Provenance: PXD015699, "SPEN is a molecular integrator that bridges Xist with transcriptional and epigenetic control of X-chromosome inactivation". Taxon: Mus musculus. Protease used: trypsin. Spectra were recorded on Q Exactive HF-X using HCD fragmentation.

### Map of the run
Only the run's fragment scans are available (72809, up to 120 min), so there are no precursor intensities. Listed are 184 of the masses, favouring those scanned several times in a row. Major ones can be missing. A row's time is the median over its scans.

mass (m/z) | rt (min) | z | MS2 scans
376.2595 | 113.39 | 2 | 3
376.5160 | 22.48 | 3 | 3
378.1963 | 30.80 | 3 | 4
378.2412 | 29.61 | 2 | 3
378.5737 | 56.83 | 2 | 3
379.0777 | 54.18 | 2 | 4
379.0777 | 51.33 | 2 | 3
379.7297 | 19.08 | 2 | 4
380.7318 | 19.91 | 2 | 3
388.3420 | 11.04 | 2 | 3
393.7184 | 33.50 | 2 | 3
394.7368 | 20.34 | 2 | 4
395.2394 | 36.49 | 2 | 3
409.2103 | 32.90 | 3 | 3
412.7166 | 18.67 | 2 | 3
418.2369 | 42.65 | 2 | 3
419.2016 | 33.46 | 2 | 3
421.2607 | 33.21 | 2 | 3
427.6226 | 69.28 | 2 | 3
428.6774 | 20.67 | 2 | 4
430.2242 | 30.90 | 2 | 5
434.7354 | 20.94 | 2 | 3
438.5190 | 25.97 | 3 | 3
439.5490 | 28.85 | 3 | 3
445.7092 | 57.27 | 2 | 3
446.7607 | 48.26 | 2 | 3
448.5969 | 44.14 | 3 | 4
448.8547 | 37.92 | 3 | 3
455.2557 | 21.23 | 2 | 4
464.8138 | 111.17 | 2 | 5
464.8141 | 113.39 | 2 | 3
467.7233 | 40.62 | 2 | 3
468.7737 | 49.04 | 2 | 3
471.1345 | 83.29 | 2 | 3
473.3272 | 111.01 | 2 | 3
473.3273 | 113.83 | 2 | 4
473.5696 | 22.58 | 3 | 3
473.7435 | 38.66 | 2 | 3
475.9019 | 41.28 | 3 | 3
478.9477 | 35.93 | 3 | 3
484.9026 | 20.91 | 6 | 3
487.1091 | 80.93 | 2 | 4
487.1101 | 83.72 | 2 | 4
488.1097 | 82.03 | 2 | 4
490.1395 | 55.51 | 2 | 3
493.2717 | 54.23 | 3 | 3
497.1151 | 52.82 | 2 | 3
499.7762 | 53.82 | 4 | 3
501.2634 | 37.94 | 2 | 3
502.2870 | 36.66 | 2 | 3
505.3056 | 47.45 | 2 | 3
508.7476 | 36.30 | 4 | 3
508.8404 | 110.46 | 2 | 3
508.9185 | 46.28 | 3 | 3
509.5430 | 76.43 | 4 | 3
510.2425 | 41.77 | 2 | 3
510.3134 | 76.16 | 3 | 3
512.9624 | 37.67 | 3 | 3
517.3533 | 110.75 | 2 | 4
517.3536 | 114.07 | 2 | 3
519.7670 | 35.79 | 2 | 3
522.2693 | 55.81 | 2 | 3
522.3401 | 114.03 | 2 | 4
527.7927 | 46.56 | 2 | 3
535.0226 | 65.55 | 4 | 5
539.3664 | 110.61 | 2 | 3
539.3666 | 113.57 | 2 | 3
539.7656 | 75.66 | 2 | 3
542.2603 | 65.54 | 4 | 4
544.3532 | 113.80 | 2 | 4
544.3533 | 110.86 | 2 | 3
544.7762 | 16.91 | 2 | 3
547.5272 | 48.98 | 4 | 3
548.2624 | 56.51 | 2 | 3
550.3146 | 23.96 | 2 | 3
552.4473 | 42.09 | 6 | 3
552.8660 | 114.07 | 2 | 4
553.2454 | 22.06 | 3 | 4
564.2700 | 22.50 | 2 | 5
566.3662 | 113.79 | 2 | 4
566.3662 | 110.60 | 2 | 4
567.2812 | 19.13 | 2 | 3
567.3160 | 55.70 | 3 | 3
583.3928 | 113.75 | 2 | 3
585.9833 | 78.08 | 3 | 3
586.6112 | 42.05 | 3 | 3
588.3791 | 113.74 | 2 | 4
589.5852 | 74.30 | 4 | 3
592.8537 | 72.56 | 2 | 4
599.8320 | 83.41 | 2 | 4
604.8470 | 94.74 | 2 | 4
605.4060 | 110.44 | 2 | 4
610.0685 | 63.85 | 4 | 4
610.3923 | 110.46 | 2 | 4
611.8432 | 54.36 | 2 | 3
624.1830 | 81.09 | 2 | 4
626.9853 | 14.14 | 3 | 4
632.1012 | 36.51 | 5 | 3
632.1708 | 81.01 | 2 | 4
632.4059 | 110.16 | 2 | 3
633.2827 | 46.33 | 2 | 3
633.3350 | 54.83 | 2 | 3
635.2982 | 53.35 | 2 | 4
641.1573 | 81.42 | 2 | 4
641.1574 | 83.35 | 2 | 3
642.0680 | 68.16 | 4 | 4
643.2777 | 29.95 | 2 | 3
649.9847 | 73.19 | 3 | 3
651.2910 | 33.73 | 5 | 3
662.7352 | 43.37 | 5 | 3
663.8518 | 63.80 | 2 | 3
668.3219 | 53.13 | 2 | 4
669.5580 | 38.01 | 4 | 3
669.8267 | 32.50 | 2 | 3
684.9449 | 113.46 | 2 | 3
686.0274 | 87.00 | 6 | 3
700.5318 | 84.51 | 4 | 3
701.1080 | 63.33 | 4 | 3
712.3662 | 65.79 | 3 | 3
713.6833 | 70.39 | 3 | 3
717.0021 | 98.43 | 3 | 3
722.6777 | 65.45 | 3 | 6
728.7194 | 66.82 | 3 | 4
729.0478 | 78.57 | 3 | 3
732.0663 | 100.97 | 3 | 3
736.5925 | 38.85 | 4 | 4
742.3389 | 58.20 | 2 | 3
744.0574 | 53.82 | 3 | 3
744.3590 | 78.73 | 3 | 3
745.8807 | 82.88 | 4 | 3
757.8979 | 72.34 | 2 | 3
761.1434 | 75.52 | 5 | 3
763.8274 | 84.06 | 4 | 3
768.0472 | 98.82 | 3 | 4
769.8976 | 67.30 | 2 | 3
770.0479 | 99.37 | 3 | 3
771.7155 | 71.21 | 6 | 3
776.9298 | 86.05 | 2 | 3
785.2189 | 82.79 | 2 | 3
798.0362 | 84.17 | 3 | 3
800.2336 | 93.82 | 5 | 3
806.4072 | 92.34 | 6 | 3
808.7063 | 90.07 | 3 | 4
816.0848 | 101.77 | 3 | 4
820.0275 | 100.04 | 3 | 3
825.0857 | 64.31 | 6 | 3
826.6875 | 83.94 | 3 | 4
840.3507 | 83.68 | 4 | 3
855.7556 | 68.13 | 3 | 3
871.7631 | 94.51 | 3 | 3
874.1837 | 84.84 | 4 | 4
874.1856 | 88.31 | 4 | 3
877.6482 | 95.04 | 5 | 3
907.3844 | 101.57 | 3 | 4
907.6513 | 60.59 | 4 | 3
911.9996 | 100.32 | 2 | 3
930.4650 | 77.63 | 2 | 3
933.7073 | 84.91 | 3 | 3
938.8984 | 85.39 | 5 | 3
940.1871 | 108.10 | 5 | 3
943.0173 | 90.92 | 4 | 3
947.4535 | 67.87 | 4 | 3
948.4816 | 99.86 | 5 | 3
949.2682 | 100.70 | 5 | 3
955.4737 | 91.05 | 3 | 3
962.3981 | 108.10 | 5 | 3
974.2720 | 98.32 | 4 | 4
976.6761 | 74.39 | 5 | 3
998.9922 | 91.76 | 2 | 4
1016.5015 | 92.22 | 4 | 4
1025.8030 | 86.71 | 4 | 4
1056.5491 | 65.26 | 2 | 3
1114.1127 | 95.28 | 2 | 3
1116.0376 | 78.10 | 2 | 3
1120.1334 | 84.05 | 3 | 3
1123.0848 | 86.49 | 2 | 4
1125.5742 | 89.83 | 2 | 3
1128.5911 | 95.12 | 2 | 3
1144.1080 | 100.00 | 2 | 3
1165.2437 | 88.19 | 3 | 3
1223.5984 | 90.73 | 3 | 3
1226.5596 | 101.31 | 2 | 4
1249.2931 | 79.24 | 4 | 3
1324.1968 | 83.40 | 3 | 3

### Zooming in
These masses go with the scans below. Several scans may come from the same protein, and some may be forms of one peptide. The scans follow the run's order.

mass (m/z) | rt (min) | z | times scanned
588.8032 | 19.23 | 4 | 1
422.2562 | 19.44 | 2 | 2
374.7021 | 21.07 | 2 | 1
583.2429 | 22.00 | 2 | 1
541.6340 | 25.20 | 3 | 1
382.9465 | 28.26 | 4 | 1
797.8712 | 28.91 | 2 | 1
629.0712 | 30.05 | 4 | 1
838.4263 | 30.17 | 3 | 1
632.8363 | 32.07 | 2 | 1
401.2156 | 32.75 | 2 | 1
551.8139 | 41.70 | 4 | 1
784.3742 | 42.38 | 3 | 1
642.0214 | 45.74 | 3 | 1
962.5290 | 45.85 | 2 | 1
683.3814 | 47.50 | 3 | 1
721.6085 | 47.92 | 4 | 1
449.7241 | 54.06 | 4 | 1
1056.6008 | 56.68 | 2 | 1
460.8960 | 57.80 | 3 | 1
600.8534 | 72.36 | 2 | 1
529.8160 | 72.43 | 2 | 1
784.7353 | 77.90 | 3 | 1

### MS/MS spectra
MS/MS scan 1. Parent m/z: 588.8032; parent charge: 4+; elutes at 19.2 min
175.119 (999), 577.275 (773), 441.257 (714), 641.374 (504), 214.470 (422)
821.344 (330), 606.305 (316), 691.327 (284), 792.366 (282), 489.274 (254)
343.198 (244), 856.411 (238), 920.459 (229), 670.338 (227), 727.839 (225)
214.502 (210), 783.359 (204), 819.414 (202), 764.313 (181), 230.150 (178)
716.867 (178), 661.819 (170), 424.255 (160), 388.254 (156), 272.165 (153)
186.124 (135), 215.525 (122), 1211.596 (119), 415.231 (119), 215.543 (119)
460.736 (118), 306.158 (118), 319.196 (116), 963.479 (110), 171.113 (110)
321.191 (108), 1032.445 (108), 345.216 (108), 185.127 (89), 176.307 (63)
Top candidate: RVANVTKEDQPGHTKDSSGPTK
Confidence: near certain
From: Zinc finger protein 592 (Znf592, Q8BHZ4)
Fragment matches:
171.113  VA internal
230.150  y2-H2O
321.191  b6++
345.216  y3
441.257  b4
460.736  y9++
489.274  y5
606.305  y12++
641.374  b6
661.819  y13-NH3++
670.338  y13++
691.327  y7
716.867  b13++
727.839  y14++
783.359  y15-H2O++
792.366  y15++
819.414  y8
856.411  y16++
920.459  y9
1211.596  y12

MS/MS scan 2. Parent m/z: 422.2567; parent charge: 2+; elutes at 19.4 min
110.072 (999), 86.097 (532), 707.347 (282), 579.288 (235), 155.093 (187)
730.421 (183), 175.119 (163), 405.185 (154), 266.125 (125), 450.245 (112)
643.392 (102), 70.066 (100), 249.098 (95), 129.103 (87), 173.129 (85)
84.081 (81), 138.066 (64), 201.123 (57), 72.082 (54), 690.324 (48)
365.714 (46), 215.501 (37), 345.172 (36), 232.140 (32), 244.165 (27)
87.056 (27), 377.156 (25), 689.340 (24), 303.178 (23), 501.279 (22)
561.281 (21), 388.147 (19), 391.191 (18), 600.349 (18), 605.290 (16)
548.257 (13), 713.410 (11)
Top candidate: ISGSRVPK
Confidence: near certain
From: Zinc finger protein 592 (Znf592, Q8BHZ4)
Fragment matches:
70.066  P immonium
72.082  V immonium
84.081  K-NH3 immonium
86.097  L/I immonium
129.103  y1-H2O
173.129  a2
201.123  b2
244.165  y2
365.714  y7++
501.279  b5
600.349  b6
643.392  y6
730.421  y7

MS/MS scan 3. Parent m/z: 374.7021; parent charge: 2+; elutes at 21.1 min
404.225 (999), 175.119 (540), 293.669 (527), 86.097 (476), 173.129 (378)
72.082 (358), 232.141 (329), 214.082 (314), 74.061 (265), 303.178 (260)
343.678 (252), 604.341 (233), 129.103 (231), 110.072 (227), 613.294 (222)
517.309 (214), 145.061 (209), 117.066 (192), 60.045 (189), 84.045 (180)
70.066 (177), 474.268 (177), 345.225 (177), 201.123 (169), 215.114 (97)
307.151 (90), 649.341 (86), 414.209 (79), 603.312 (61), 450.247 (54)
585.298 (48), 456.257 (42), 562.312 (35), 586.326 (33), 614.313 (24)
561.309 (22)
Top candidate: GSSLTAGR
Confidence: near certain
From: Zinc finger protein 592 (Znf592, Q8BHZ4)
Fragment matches:
60.045  S immonium
74.061  T immonium
86.097  L/I immonium
117.066  a2
145.061  b2
173.129  SL-CO internal
175.119  y1
201.123  SL internal
214.082  b3-H2O
215.114  y2-NH3
232.141  y2
293.669  y6-H2O++
303.178  y3
404.225  y4
517.309  y5
586.326  y6-H2O
604.341  y6

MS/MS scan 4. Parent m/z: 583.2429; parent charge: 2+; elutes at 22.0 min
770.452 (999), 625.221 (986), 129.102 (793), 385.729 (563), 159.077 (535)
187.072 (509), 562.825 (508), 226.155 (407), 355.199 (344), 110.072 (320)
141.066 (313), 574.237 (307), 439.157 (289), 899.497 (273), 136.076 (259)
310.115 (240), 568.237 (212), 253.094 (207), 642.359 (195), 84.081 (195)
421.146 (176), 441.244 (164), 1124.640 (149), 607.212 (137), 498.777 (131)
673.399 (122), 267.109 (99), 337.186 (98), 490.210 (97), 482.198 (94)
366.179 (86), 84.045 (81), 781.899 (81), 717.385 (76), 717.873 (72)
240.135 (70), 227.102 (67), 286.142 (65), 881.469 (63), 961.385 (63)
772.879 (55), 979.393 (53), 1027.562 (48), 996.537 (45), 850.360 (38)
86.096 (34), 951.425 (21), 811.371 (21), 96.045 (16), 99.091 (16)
Top candidate: none found
A peptide near this m/z would explain some peaks: GEEGHDPKEPEQLRK/3 at m/z 583.62, with b2 187.072, b6 625.221, y5 673.399, y6 770.452, y7 899.497, y9 1124.640

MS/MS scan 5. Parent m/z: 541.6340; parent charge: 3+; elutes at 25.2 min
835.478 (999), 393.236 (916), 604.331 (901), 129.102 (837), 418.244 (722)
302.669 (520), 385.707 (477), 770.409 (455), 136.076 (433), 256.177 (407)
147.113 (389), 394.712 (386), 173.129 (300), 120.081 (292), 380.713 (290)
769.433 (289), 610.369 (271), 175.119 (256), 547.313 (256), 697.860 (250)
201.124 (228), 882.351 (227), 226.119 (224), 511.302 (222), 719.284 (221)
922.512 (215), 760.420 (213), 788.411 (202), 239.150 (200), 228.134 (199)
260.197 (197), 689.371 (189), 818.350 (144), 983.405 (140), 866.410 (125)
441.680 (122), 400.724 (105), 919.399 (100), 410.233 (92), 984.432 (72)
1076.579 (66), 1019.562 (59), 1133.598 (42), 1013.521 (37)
Top candidate: VRHPGGPSPQVNHLK
Confidence: near certain
From: Zinc finger protein 592 (Znf592, Q8BHZ4)
Fragment matches:
120.081  b2-NH3++
129.102  y1-H2O
147.113  y1
226.119  PQ internal
228.134  QV internal
239.150  b2-NH3
256.177  b2
260.197  y2
302.669  b6++
385.707  b8-H2O++
393.236  b3
394.712  b8++
418.244  y7++
511.302  y4
547.313  b5
604.331  b6
610.369  y5
689.371  PQVNHL internal
760.420  a8
770.409  b8-H2O
788.411  b8
835.478  y7
922.512  y8
1013.521  b10
1019.562  y9
1076.579  y10
1133.598  y11

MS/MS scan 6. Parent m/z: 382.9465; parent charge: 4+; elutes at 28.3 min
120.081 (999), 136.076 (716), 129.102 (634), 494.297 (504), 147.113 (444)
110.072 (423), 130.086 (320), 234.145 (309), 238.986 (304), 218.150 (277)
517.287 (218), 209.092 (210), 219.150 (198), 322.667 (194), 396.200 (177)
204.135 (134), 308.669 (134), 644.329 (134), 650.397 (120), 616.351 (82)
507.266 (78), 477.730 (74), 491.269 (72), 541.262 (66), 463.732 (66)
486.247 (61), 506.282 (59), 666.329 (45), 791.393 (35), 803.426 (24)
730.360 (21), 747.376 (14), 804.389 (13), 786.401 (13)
Top candidate: HIQQHFYQNVSK
Confidence: near certain
From: Zinc finger protein 592 (Znf592, Q8BHZ4)
Fragment matches:
110.072  H immonium
120.081  F immonium
129.102  y1-H2O
130.086  y1-NH3
136.076  Y immonium
147.113  y1
234.145  y2
322.667  b5++
396.200  b6++
477.730  b7++
507.266  b4
644.329  b5
791.393  b6

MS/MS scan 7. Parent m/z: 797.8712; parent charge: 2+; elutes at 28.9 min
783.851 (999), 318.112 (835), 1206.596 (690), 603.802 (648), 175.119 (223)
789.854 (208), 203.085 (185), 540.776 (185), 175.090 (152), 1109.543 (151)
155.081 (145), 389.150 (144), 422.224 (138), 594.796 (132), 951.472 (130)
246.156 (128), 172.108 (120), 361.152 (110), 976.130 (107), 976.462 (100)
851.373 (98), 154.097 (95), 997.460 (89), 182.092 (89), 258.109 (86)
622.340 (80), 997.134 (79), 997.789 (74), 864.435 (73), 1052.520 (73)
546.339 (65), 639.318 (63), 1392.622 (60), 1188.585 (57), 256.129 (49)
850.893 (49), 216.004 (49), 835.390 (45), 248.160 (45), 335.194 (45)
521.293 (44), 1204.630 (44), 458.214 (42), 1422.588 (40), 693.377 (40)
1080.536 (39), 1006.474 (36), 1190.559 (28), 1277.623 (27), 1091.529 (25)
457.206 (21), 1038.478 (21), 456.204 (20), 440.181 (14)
Top candidate: MADAPGTSNGATVSSTK
Confidence: near certain
From: Zinc finger protein 592 (Znf592, Q8BHZ4)
Fragment matches:
155.081  PG internal
175.090  a2
203.085  b2
248.160  y2
256.129  PGT internal
258.109  ADA internal
318.112  b3
335.194  y3
361.152  a4
389.150  b4
422.224  y4
457.206  PGTSN internal
521.293  y5
594.796  y13-H2O++
603.802  y13++
622.340  y6
639.318  y14++
693.377  y7
864.435  y9
951.472  y10
1052.520  y11
1091.529  y12-H2O
1109.543  y12
1188.585  y13-H2O
1206.596  y13
1277.623  y14

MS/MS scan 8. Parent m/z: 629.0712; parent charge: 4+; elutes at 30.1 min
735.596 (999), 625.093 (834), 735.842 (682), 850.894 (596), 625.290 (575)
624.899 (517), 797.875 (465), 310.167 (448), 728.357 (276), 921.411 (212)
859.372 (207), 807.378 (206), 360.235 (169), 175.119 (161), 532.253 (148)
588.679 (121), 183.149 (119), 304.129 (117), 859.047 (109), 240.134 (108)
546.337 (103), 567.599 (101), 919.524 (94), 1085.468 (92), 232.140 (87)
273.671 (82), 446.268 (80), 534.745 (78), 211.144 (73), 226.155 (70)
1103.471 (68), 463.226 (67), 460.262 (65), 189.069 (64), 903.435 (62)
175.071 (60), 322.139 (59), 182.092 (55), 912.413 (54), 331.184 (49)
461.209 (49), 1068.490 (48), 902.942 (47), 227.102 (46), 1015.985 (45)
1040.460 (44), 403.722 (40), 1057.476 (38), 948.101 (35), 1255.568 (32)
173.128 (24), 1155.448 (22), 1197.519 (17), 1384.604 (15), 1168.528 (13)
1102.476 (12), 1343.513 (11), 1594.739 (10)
Top candidate: KEPKPEPLPLESQQEHEQGGQK
Confidence: very likely
From: Zinc finger protein 592 (Znf592, Q8BHZ4)
Fragment matches:
240.134  b2-H2O
403.722  b7++
460.262  b8++
532.253  y14+++
797.875  y14++
902.942  y16++
912.413  y8
919.524  b8
1015.985  y18++
1040.460  y9
1168.528  y10
1255.568  y11
1384.604  y12
1594.739  y14

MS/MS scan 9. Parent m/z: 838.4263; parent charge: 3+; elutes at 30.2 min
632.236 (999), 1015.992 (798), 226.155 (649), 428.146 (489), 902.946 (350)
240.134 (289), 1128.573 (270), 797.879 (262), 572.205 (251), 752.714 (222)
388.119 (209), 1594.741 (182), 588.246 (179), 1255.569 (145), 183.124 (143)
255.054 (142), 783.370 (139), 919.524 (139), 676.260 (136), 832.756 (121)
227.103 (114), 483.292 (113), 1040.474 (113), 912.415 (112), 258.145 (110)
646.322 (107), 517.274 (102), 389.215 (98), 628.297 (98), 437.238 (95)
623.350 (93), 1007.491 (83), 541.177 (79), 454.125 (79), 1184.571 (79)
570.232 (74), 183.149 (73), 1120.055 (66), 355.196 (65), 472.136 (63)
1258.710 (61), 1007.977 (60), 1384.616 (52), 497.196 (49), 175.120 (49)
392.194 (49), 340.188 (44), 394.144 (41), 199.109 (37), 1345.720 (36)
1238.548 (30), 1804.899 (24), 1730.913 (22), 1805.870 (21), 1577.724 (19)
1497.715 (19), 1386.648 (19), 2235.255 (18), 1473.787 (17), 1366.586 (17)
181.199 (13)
Same neutral mass as scan 8, in a different charge state and at about the same time. Recurring here: scan 8's y8, y9, y11, y12, y14, y14++, y16++ and y18++.
Top candidate: KEPKPEPLPLESQQEHEQGGQK
Confidence: near certain
From: Zinc finger protein 592 (Znf592, Q8BHZ4)
Fragment matches:
199.109  EP-CO internal
226.155  PK internal
227.103  EP internal
240.134  b2-H2O
258.145  b2
340.188  EPL internal
355.196  b3
389.215  y4
392.194  y7++
437.238  PEPL internal
483.292  b4
517.274  y5
628.297  y11++
646.322  y6
752.714  y20+++
783.370  y7
797.879  y14++
832.756  precursor-NH3+++
902.946  y16++
912.415  y8
919.524  b8
1007.491  y18-NH3++
1015.992  y18++
1040.474  y9
1120.055  b20++
1128.573  y20++
1184.571  y21-NH3++
1238.548  y11-NH3
1255.569  y11
1258.710  b11
1345.720  b12
1366.586  y12-H2O
1384.616  y12
1473.787  b13
1497.715  y13
1577.724  y14-NH3
1594.741  y14
1730.913  b15
1804.899  y16

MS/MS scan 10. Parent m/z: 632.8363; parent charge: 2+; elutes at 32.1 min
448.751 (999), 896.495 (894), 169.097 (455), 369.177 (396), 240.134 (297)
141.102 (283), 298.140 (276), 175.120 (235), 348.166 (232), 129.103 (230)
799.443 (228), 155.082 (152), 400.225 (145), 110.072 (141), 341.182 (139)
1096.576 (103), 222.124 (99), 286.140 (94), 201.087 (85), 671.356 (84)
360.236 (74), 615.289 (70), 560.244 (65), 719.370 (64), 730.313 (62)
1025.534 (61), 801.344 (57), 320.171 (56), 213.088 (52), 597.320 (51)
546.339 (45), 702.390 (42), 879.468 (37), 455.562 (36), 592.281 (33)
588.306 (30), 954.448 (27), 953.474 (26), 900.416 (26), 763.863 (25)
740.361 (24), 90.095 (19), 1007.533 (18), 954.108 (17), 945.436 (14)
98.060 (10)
Top candidate: APAEPPATNVAAR
Confidence: near certain
From: Zinc finger protein 592 (Znf592, Q8BHZ4)
Fragment matches:
141.102  a2
169.097  b2
175.120  y1
201.087  AE internal
222.124  b3-H2O
240.134  b3
298.140  PAE internal
341.182  a4
369.177  b4
400.225  y8++
448.751  y9++
597.320  y12++
702.390  y7
799.443  y8
879.468  y9-NH3
896.495  y9
1007.533  y10-H2O
1025.534  y10
1096.576  y11

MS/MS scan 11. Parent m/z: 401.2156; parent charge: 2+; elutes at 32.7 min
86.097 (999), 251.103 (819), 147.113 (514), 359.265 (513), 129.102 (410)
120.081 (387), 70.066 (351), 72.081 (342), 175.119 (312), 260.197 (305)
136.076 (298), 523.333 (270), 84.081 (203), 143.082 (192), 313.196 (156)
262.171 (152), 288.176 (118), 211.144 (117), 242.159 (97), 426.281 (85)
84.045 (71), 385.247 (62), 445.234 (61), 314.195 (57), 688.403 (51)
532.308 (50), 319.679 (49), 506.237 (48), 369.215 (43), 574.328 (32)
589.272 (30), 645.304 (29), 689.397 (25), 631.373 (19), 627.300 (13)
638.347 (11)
Top candidate: DYPLASK[Label:13C(6)15N(2)]
Confidence: toss-up
From: Inosine-5'-monophosphate dehydrogenase 2 (Impdh2, P24547) (or a close relative), if the peptide is right
Fragment matches:
70.066  P immonium
86.097  L/I immonium
136.076  Y immonium
211.144  PL internal
242.159  y2
251.103  a2
262.171  y5++
313.196  y3
369.215  PLAS internal
426.281  y4
523.333  y5

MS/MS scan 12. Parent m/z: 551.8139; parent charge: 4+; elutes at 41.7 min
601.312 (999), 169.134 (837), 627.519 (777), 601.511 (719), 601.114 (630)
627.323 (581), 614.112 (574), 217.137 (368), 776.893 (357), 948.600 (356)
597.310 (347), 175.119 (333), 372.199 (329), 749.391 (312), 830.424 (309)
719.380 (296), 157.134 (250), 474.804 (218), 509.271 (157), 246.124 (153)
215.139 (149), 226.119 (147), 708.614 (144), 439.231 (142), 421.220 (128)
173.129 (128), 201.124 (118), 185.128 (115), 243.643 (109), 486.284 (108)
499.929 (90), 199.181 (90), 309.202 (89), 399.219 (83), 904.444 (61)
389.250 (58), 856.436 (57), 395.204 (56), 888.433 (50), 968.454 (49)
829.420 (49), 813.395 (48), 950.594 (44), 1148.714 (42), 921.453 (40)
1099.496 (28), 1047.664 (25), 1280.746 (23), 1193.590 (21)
Top candidate: RSQPQVTQMTVPLVHQVKK
Confidence: very likely
From: Zinc finger protein 592 (Znf592, Q8BHZ4)
Fragment matches:
372.199  b3
399.219  b7++
474.804  y8++
597.310  b5
948.600  y8
1047.664  y9
1148.714  y10

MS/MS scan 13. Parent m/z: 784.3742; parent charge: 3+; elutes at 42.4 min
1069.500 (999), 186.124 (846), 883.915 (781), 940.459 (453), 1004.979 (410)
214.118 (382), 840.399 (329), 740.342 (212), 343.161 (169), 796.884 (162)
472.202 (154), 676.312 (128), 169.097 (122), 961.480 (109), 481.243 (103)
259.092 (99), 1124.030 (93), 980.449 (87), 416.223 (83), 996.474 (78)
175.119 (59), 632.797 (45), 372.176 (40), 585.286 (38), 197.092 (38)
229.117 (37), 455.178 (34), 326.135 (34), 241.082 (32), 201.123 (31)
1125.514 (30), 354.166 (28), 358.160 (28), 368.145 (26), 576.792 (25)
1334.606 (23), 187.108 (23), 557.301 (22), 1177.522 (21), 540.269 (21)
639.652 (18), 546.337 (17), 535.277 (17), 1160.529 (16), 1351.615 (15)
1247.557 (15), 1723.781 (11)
Top candidate: NVEELSSLQSSTDTSSNRPGSR
Confidence: near certain
From: Zinc finger protein 592 (Znf592, Q8BHZ4)
Fragment matches:
175.119  y1
186.124  a2
197.092  b2-NH3
201.123  LS internal
214.118  b2
229.117  VE internal
241.082  EE-H2O internal
259.092  EE internal
326.135  b3-NH3
343.161  b3
354.166  EEL-H2O internal
358.160  VEE internal
372.176  EEL internal
416.223  y4
455.178  b4-NH3
472.202  b4
481.243  y9++
585.286  b5
632.797  y12++
676.312  y13++
740.342  y14++
796.884  y15++
840.399  y16++
883.915  y17++
940.459  y18++
961.480  y9
996.474  y19-NH3++
1004.979  y19++
1069.500  y20++
1160.529  y11-NH3
1247.557  y12-NH3
1351.615  y13

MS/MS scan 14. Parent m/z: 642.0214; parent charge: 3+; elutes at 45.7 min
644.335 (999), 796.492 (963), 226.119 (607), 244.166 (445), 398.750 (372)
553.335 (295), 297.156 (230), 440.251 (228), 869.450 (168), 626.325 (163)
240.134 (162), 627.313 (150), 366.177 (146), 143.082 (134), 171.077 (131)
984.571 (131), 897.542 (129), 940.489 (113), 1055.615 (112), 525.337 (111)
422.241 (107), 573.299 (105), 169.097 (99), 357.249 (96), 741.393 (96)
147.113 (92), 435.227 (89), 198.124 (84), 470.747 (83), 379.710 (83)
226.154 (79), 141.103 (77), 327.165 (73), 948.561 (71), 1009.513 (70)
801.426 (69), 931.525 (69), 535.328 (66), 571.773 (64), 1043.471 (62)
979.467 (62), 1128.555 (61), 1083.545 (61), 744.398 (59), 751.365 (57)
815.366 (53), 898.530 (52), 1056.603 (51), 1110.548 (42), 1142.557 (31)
Top candidate: KQQSTAPQASTPAASLLPK
Confidence: near certain
From: Zinc finger protein 592 (Znf592, Q8BHZ4)
Fragment matches:
141.103  AP-CO internal
143.082  AA internal
147.113  y1
169.097  AP internal
198.124  PQ-CO internal
226.119  PQ internal
226.154  y2-H2O
240.134  b2-NH3
244.166  y2
297.156  APQ internal
327.165  PAAS internal
357.249  y3
398.750  y8++
435.227  b8++
440.251  PAASL internal
470.747  b9++
553.335  PAASLL internal
573.299  b5
626.325  b6-H2O
627.313  b6-NH3
644.335  b6
741.393  b7
796.492  y8
869.450  b8
897.542  y9
940.489  b9
984.571  y10
1009.513  b10-H2O
1055.615  y11
1110.548  b11-H2O
1128.555  b11

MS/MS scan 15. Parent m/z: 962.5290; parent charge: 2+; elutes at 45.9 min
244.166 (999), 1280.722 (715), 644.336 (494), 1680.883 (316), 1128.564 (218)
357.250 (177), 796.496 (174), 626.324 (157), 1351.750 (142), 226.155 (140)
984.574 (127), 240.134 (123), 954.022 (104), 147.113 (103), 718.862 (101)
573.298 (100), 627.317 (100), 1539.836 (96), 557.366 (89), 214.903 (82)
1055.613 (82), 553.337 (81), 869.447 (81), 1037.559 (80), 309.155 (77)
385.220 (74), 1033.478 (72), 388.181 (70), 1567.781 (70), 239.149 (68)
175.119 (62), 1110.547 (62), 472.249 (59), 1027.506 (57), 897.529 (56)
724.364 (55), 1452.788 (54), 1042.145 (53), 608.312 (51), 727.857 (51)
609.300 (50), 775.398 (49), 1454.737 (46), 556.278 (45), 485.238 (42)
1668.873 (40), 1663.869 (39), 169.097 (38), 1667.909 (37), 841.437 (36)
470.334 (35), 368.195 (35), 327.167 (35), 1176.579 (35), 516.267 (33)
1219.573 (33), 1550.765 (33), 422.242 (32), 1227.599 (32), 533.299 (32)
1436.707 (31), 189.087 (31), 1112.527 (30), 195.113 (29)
Same neutral mass as scan 14, in a different charge state and at about the same time. Shared peaks include scan 14's b11, y1, y2, y3, y8, y9, y10 and y11.
Top candidate: KQQSTAPQASTPAASLLPK
Confidence: near certain
From: Zinc finger protein 592 (Znf592, Q8BHZ4)
Fragment matches:
147.113  y1
169.097  AP internal
189.087  ST internal
226.155  y2-H2O
239.149  b2-H2O
240.134  b2-NH3
244.166  y2
327.167  PAAS internal
357.250  y3
368.195  b3-NH3
385.220  b3
388.181  QSTA internal
470.334  y4
472.249  b4
485.238  PQAST internal
553.337  PAASLL internal
556.278  b5-NH3
557.366  y5
573.298  b5
626.324  b6-H2O
627.317  b6-NH3
644.336  b6
718.862  b15-H2O++
724.364  b7-NH3
727.857  b15++
775.398  b16-H2O++
796.496  y8
869.447  b8
897.529  y9
954.022  precursor-NH3++
984.574  y10
1027.506  b10
1055.613  y11
1110.547  b11-H2O
1128.564  b11
1280.722  y13
1351.750  y14
1436.707  b15-H2O
1452.788  y15
1454.737  b15
1539.836  y16
1550.765  b16-NH3
1663.869  b17-NH3
1667.909  y17
1680.883  b17

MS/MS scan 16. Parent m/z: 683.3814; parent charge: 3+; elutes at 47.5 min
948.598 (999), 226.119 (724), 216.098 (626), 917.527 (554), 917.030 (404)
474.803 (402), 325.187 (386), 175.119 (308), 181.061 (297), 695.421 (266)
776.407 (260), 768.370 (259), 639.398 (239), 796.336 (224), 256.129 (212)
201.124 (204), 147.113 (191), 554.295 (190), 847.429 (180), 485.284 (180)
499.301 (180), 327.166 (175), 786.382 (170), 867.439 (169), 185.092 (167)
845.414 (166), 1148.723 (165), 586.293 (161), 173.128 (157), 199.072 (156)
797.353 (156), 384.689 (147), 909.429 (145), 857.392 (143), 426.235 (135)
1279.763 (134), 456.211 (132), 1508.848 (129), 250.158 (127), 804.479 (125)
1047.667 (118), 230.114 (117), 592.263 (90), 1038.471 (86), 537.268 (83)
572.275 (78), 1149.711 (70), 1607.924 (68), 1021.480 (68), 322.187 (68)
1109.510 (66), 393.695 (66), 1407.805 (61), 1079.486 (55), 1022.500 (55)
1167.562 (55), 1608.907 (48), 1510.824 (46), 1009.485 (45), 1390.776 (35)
Against scan 12, this peptide measures about 156.10 Da lighter. The peaks in common include that scan's y8, y8++, y9 and y10. Moved by the same mass: that scan's b3 to 216.098 (b2 here).
Top candidate: SQPQVTQMTVPLVHQVKK
Confidence: near certain
From: Zinc finger protein 592 (Znf592, Q8BHZ4)
Fragment matches:
147.113  y1
199.072  b2-NH3
216.098  b2
325.187  PQV internal
426.235  PQVT internal
474.803  y8++
554.295  PQVTQ internal
639.398  y5
804.479  y14++
917.030  y16++
917.527  y16++ isotope
948.598  y8
1047.667  y9
1148.723  y10
1279.763  y11
1390.776  y12-NH3
1407.805  y12
1508.848  y13
1607.924  y14

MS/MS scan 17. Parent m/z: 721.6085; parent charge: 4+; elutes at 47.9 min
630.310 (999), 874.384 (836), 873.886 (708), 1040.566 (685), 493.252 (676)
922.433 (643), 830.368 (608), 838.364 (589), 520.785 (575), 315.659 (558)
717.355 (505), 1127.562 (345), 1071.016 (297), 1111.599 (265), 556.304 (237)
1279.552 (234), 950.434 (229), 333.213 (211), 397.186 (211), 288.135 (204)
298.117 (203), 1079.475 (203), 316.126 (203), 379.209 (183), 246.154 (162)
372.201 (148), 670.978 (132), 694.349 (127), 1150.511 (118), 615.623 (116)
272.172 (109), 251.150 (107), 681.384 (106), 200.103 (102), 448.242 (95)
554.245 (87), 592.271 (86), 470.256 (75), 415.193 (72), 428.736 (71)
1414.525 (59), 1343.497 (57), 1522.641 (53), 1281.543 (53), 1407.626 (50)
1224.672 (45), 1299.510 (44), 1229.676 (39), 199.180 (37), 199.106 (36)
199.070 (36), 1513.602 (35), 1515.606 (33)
Top candidate: NTSRQESFEAEKDHIAPSLLHNGFR
Confidence: near certain
From: Zinc finger protein 592 (Znf592, Q8BHZ4)
Fragment matches:
199.070  b2-NH3
251.150  HI internal
315.659  y5++
372.201  y6++
379.209  y3
493.252  y4
520.785  y9++
556.304  y10++
630.310  y5
694.349  y18+++
717.355  precursor-NH3++++
830.368  b14++
922.433  b16++
950.434  b8
1040.566  y9
1071.016  b19++
1079.475  b9
1111.599  y10
1127.562  b20++
1150.511  b10
1224.672  y11
1279.552  b11

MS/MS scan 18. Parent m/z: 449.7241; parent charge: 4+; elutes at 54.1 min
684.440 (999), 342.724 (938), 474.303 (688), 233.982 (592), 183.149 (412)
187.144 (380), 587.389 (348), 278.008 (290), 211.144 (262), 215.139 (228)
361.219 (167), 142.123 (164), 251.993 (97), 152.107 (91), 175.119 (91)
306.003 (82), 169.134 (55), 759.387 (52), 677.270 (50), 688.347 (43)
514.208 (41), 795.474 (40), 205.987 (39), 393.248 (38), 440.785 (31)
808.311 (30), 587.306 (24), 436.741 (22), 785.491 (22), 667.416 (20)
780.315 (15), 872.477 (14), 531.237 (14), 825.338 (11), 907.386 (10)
Top candidate: QMRDYMVLATHFQR
Confidence: very likely
From: Zinc finger protein 592 (Znf592, Q8BHZ4)
Fragment matches:
175.119  y1
436.741  y7++
514.208  b4-NH3
531.237  b4
587.306  y4
677.270  b5-NH3
688.347  y5
759.387  y6
808.311  b6-NH3
825.338  b6
872.477  y7
907.386  b7-NH3

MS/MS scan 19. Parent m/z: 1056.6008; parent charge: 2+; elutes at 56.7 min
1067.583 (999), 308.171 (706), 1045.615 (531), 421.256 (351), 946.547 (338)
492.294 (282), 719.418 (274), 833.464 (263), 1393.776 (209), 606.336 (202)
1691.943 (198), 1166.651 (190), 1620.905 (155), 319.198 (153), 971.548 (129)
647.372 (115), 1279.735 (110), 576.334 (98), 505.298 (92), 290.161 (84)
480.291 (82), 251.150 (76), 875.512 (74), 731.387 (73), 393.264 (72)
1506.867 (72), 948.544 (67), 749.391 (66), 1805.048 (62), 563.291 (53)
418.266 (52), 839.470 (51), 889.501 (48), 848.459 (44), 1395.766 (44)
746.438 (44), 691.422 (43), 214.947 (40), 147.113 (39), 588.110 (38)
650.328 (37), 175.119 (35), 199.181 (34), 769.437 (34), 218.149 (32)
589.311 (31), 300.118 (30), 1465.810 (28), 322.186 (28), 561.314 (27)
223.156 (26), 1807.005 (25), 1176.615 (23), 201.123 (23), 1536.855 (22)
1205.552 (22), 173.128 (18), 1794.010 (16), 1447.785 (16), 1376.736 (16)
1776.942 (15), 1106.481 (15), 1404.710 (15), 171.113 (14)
Top candidate: AVHLANLNLVPHSVAASVTAK
Confidence: near certain
From: Zinc finger protein 592 (Znf592, Q8BHZ4)
Fragment matches:
147.113  y1
171.113  b2
201.123  y2-NH3
218.149  y2
223.156  HL-CO internal
251.150  HL internal
290.161  b3-H2O
308.171  b3
319.198  y3
322.186  HLA internal
393.264  a4
418.266  y4
421.256  b4
492.294  b5
505.298  y5
563.291  PHSVAA internal
576.334  y6
589.311  b6-NH3
606.336  b6
647.372  y7
691.422  a7
719.418  b7
746.438  y8
833.464  b8
946.547  b9
971.548  y19++
1045.615  b10
1067.583  y11
1166.651  y12
1279.735  b12
1393.776  y14
1506.867  y15
1536.855  b15
1620.905  y16
1691.943  y17
1794.010  b18

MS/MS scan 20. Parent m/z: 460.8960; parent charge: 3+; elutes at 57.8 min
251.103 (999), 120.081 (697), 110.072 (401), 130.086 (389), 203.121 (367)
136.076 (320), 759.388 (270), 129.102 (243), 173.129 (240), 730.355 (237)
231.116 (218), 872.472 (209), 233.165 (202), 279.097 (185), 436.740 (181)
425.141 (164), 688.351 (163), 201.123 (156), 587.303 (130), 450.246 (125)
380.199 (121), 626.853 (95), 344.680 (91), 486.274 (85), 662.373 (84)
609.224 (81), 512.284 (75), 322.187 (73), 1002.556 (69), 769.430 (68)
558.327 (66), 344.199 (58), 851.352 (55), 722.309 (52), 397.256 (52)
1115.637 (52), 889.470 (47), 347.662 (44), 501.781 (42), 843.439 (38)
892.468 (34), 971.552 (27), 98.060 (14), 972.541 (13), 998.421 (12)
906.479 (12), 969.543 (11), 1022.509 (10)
Against scan 18, this peptide measures about 415.20 Da lighter. Shared peaks include that scan's y4, y5, y6, y7 and y7++.
Top candidate: DYMVLATHFQR
Confidence: near certain
From: Zinc finger protein 592 (Znf592, Q8BHZ4)
Fragment matches:
110.072  H immonium
120.081  F immonium
136.076  Y immonium
203.121  MV-CO internal
231.116  MV internal
251.103  a2
279.097  b2
344.199  MVL internal
344.680  y5++
380.199  y6++
436.740  y7++
450.246  y3
486.274  y8++
587.303  y4
688.351  y5
759.388  y6
872.472  y7
Further peaks fit a co-eluting peptide: SPHDGDLEFISMDLHK/4 at m/z 460.97, with y3 397.256, y4 512.284, b6 609.224, b7 722.309, y6 730.355, y7 843.439, b8 851.352, b9 998.421

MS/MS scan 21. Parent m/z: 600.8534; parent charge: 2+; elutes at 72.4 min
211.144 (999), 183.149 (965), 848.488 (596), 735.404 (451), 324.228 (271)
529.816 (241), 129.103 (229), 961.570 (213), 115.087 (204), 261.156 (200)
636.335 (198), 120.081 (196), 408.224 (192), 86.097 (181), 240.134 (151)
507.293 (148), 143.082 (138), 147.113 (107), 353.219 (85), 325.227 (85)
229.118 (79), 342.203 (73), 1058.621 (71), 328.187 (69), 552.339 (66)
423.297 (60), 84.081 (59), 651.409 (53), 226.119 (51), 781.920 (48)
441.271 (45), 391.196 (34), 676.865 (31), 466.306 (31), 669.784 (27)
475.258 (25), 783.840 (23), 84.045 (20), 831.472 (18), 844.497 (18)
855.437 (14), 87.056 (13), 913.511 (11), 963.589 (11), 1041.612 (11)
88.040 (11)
Top candidate: AAPLIVEVFNK
Confidence: near certain
From: Zinc finger protein 592 (Znf592, Q8BHZ4)
Fragment matches:
84.045  E-H2O immonium
84.081  K-NH3 immonium
86.097  L/I immonium
87.056  N immonium
115.087  a2
120.081  F immonium
129.103  y1-H2O
143.082  b2
147.113  y1
183.149  PL-CO internal
211.144  PL internal
229.118  VE internal
240.134  b3
261.156  y2
324.228  PLI internal
328.187  VEV internal
342.203  IVE internal
353.219  b4
391.196  y3-NH3
408.224  y3
423.297  PLIV internal
441.271  IVEV internal
466.306  b5
475.258  VEVF internal
507.293  y4
529.816  y9++
552.339  PLIVE internal
636.335  y5
651.409  PLIVEV internal
735.404  y6
848.488  y7
961.570  y8
1058.621  y9

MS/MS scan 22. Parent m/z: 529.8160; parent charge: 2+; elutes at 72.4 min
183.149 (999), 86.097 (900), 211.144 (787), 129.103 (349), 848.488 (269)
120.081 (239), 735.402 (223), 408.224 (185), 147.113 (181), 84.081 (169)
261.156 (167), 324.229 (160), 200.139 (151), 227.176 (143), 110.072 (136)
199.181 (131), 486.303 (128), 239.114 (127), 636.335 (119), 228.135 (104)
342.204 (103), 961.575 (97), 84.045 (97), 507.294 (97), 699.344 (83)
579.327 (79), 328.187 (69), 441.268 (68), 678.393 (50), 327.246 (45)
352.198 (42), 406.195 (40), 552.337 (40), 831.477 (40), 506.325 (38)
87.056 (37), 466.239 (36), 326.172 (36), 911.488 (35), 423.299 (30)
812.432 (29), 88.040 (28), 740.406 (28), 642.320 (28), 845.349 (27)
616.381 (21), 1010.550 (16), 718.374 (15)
Against scan 21, this peptide measures about 142.07 Da lighter. The peaks in common include that scan's y1, y2, y3, y4, y5, y6, y7 and y8. Moved by the same mass: that scan's b4 to 211.144 (b2 here), b5 to 324.229 (b3 here).
Top candidate: PLIVEVFNK
Confidence: near certain
From: Zinc finger protein 592 (Znf592, Q8BHZ4)
Fragment matches:
84.045  E-H2O immonium
84.081  K-NH3 immonium
86.097  L/I immonium
87.056  N immonium
120.081  F immonium
129.103  y1-H2O
147.113  y1
183.149  a2
199.181  LI-CO internal
211.144  b2
227.176  LI internal
261.156  y2
324.229  b3
328.187  VEV internal
342.204  IVE internal
408.224  y3
423.299  b4
441.268  IVEV internal
507.294  y4
552.337  b5
636.335  y5
718.374  y6-NH3
735.402  y6
848.488  y7
961.575  y8

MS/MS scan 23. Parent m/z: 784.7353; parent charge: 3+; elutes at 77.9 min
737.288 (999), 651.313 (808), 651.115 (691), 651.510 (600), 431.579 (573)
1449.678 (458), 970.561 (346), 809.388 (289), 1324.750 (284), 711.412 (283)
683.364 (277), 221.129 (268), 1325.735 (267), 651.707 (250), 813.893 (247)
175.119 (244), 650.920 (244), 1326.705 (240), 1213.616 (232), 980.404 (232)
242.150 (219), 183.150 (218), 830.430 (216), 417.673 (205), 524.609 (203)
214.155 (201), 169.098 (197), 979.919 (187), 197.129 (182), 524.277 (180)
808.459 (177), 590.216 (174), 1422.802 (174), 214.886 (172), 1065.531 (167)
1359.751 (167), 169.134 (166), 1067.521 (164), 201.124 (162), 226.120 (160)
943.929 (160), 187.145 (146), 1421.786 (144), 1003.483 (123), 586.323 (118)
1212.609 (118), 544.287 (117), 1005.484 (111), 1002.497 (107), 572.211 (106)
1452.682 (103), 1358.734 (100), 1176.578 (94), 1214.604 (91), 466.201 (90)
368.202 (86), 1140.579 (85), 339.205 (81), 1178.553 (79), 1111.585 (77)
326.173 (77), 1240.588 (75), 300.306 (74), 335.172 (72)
Top candidate: HSDSYFPPPPGTVGGPVLEALSK
Confidence: very likely
From: Zinc finger protein 592 (Znf592, Q8BHZ4)
Fragment matches:
201.124  y4-NH3++
417.673  b7++
466.201  b8++
572.211  b5-H2O
590.216  b5
711.412  y15++
737.288  b6
808.459  y17++
970.561  y10
1003.483  b20++
1324.750  y14
1421.786  y15

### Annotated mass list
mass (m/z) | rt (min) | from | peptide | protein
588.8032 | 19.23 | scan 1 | RVANVTKEDQPGHTKDSSGPTK | Znf592
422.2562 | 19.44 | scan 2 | ISGSRVPK | Znf592
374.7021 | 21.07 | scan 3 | GSSLTAGR | Znf592
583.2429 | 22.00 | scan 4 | unassigned | -
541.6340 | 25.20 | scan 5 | VRHPGGPSPQVNHLK | Znf592
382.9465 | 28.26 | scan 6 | HIQQHFYQNVSK | Znf592
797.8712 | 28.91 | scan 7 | MADAPGTSNGATVSSTK | Znf592
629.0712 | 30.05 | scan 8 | KEPKPEPLPLESQQEHEQGGQK | Znf592
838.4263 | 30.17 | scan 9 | KEPKPEPLPLESQQEHEQGGQK | Znf592
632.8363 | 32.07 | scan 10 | APAEPPATNVAAR | Znf592
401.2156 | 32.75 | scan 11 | DYPLASK[Label:13C(6)15N(2)] (uncertain) | Impdh2 (or a close relative), if the peptide is right
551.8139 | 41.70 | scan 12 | RSQPQVTQMTVPLVHQVKK | Znf592
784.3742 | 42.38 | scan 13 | NVEELSSLQSSTDTSSNRPGSR | Znf592
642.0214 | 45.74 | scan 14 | KQQSTAPQASTPAASLLPK | Znf592
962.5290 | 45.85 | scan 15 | KQQSTAPQASTPAASLLPK | Znf592
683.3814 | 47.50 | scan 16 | SQPQVTQMTVPLVHQVKK | Znf592
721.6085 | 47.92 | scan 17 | NTSRQESFEAEKDHIAPSLLHNGFR | Znf592
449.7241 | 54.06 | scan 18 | QMRDYMVLATHFQR | Znf592
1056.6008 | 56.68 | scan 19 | AVHLANLNLVPHSVAASVTAK | Znf592
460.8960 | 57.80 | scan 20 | DYMVLATHFQR | Znf592
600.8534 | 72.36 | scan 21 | AAPLIVEVFNK | Znf592
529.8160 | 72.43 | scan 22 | PLIVEVFNK | Znf592
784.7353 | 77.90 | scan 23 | HSDSYFPPPPGTVGGPVLEALSK | Znf592

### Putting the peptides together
- Scans 1, 2, 3, 5, 6, 7, 8, 9, 10, 12, 13, 14, 15, 16, 17, 18, 19, 20, 21, 22 and 23: 19 peptides of Zinc finger protein 592 (Znf592, Q8BHZ4). These scans cover residues 72-96, 164-186, 201-222, 293-314, 465-472, 483-522, 528-557, 719-732, 875-886, 920-962, 1082-1096 and 1102-1118 of its 1262 residues.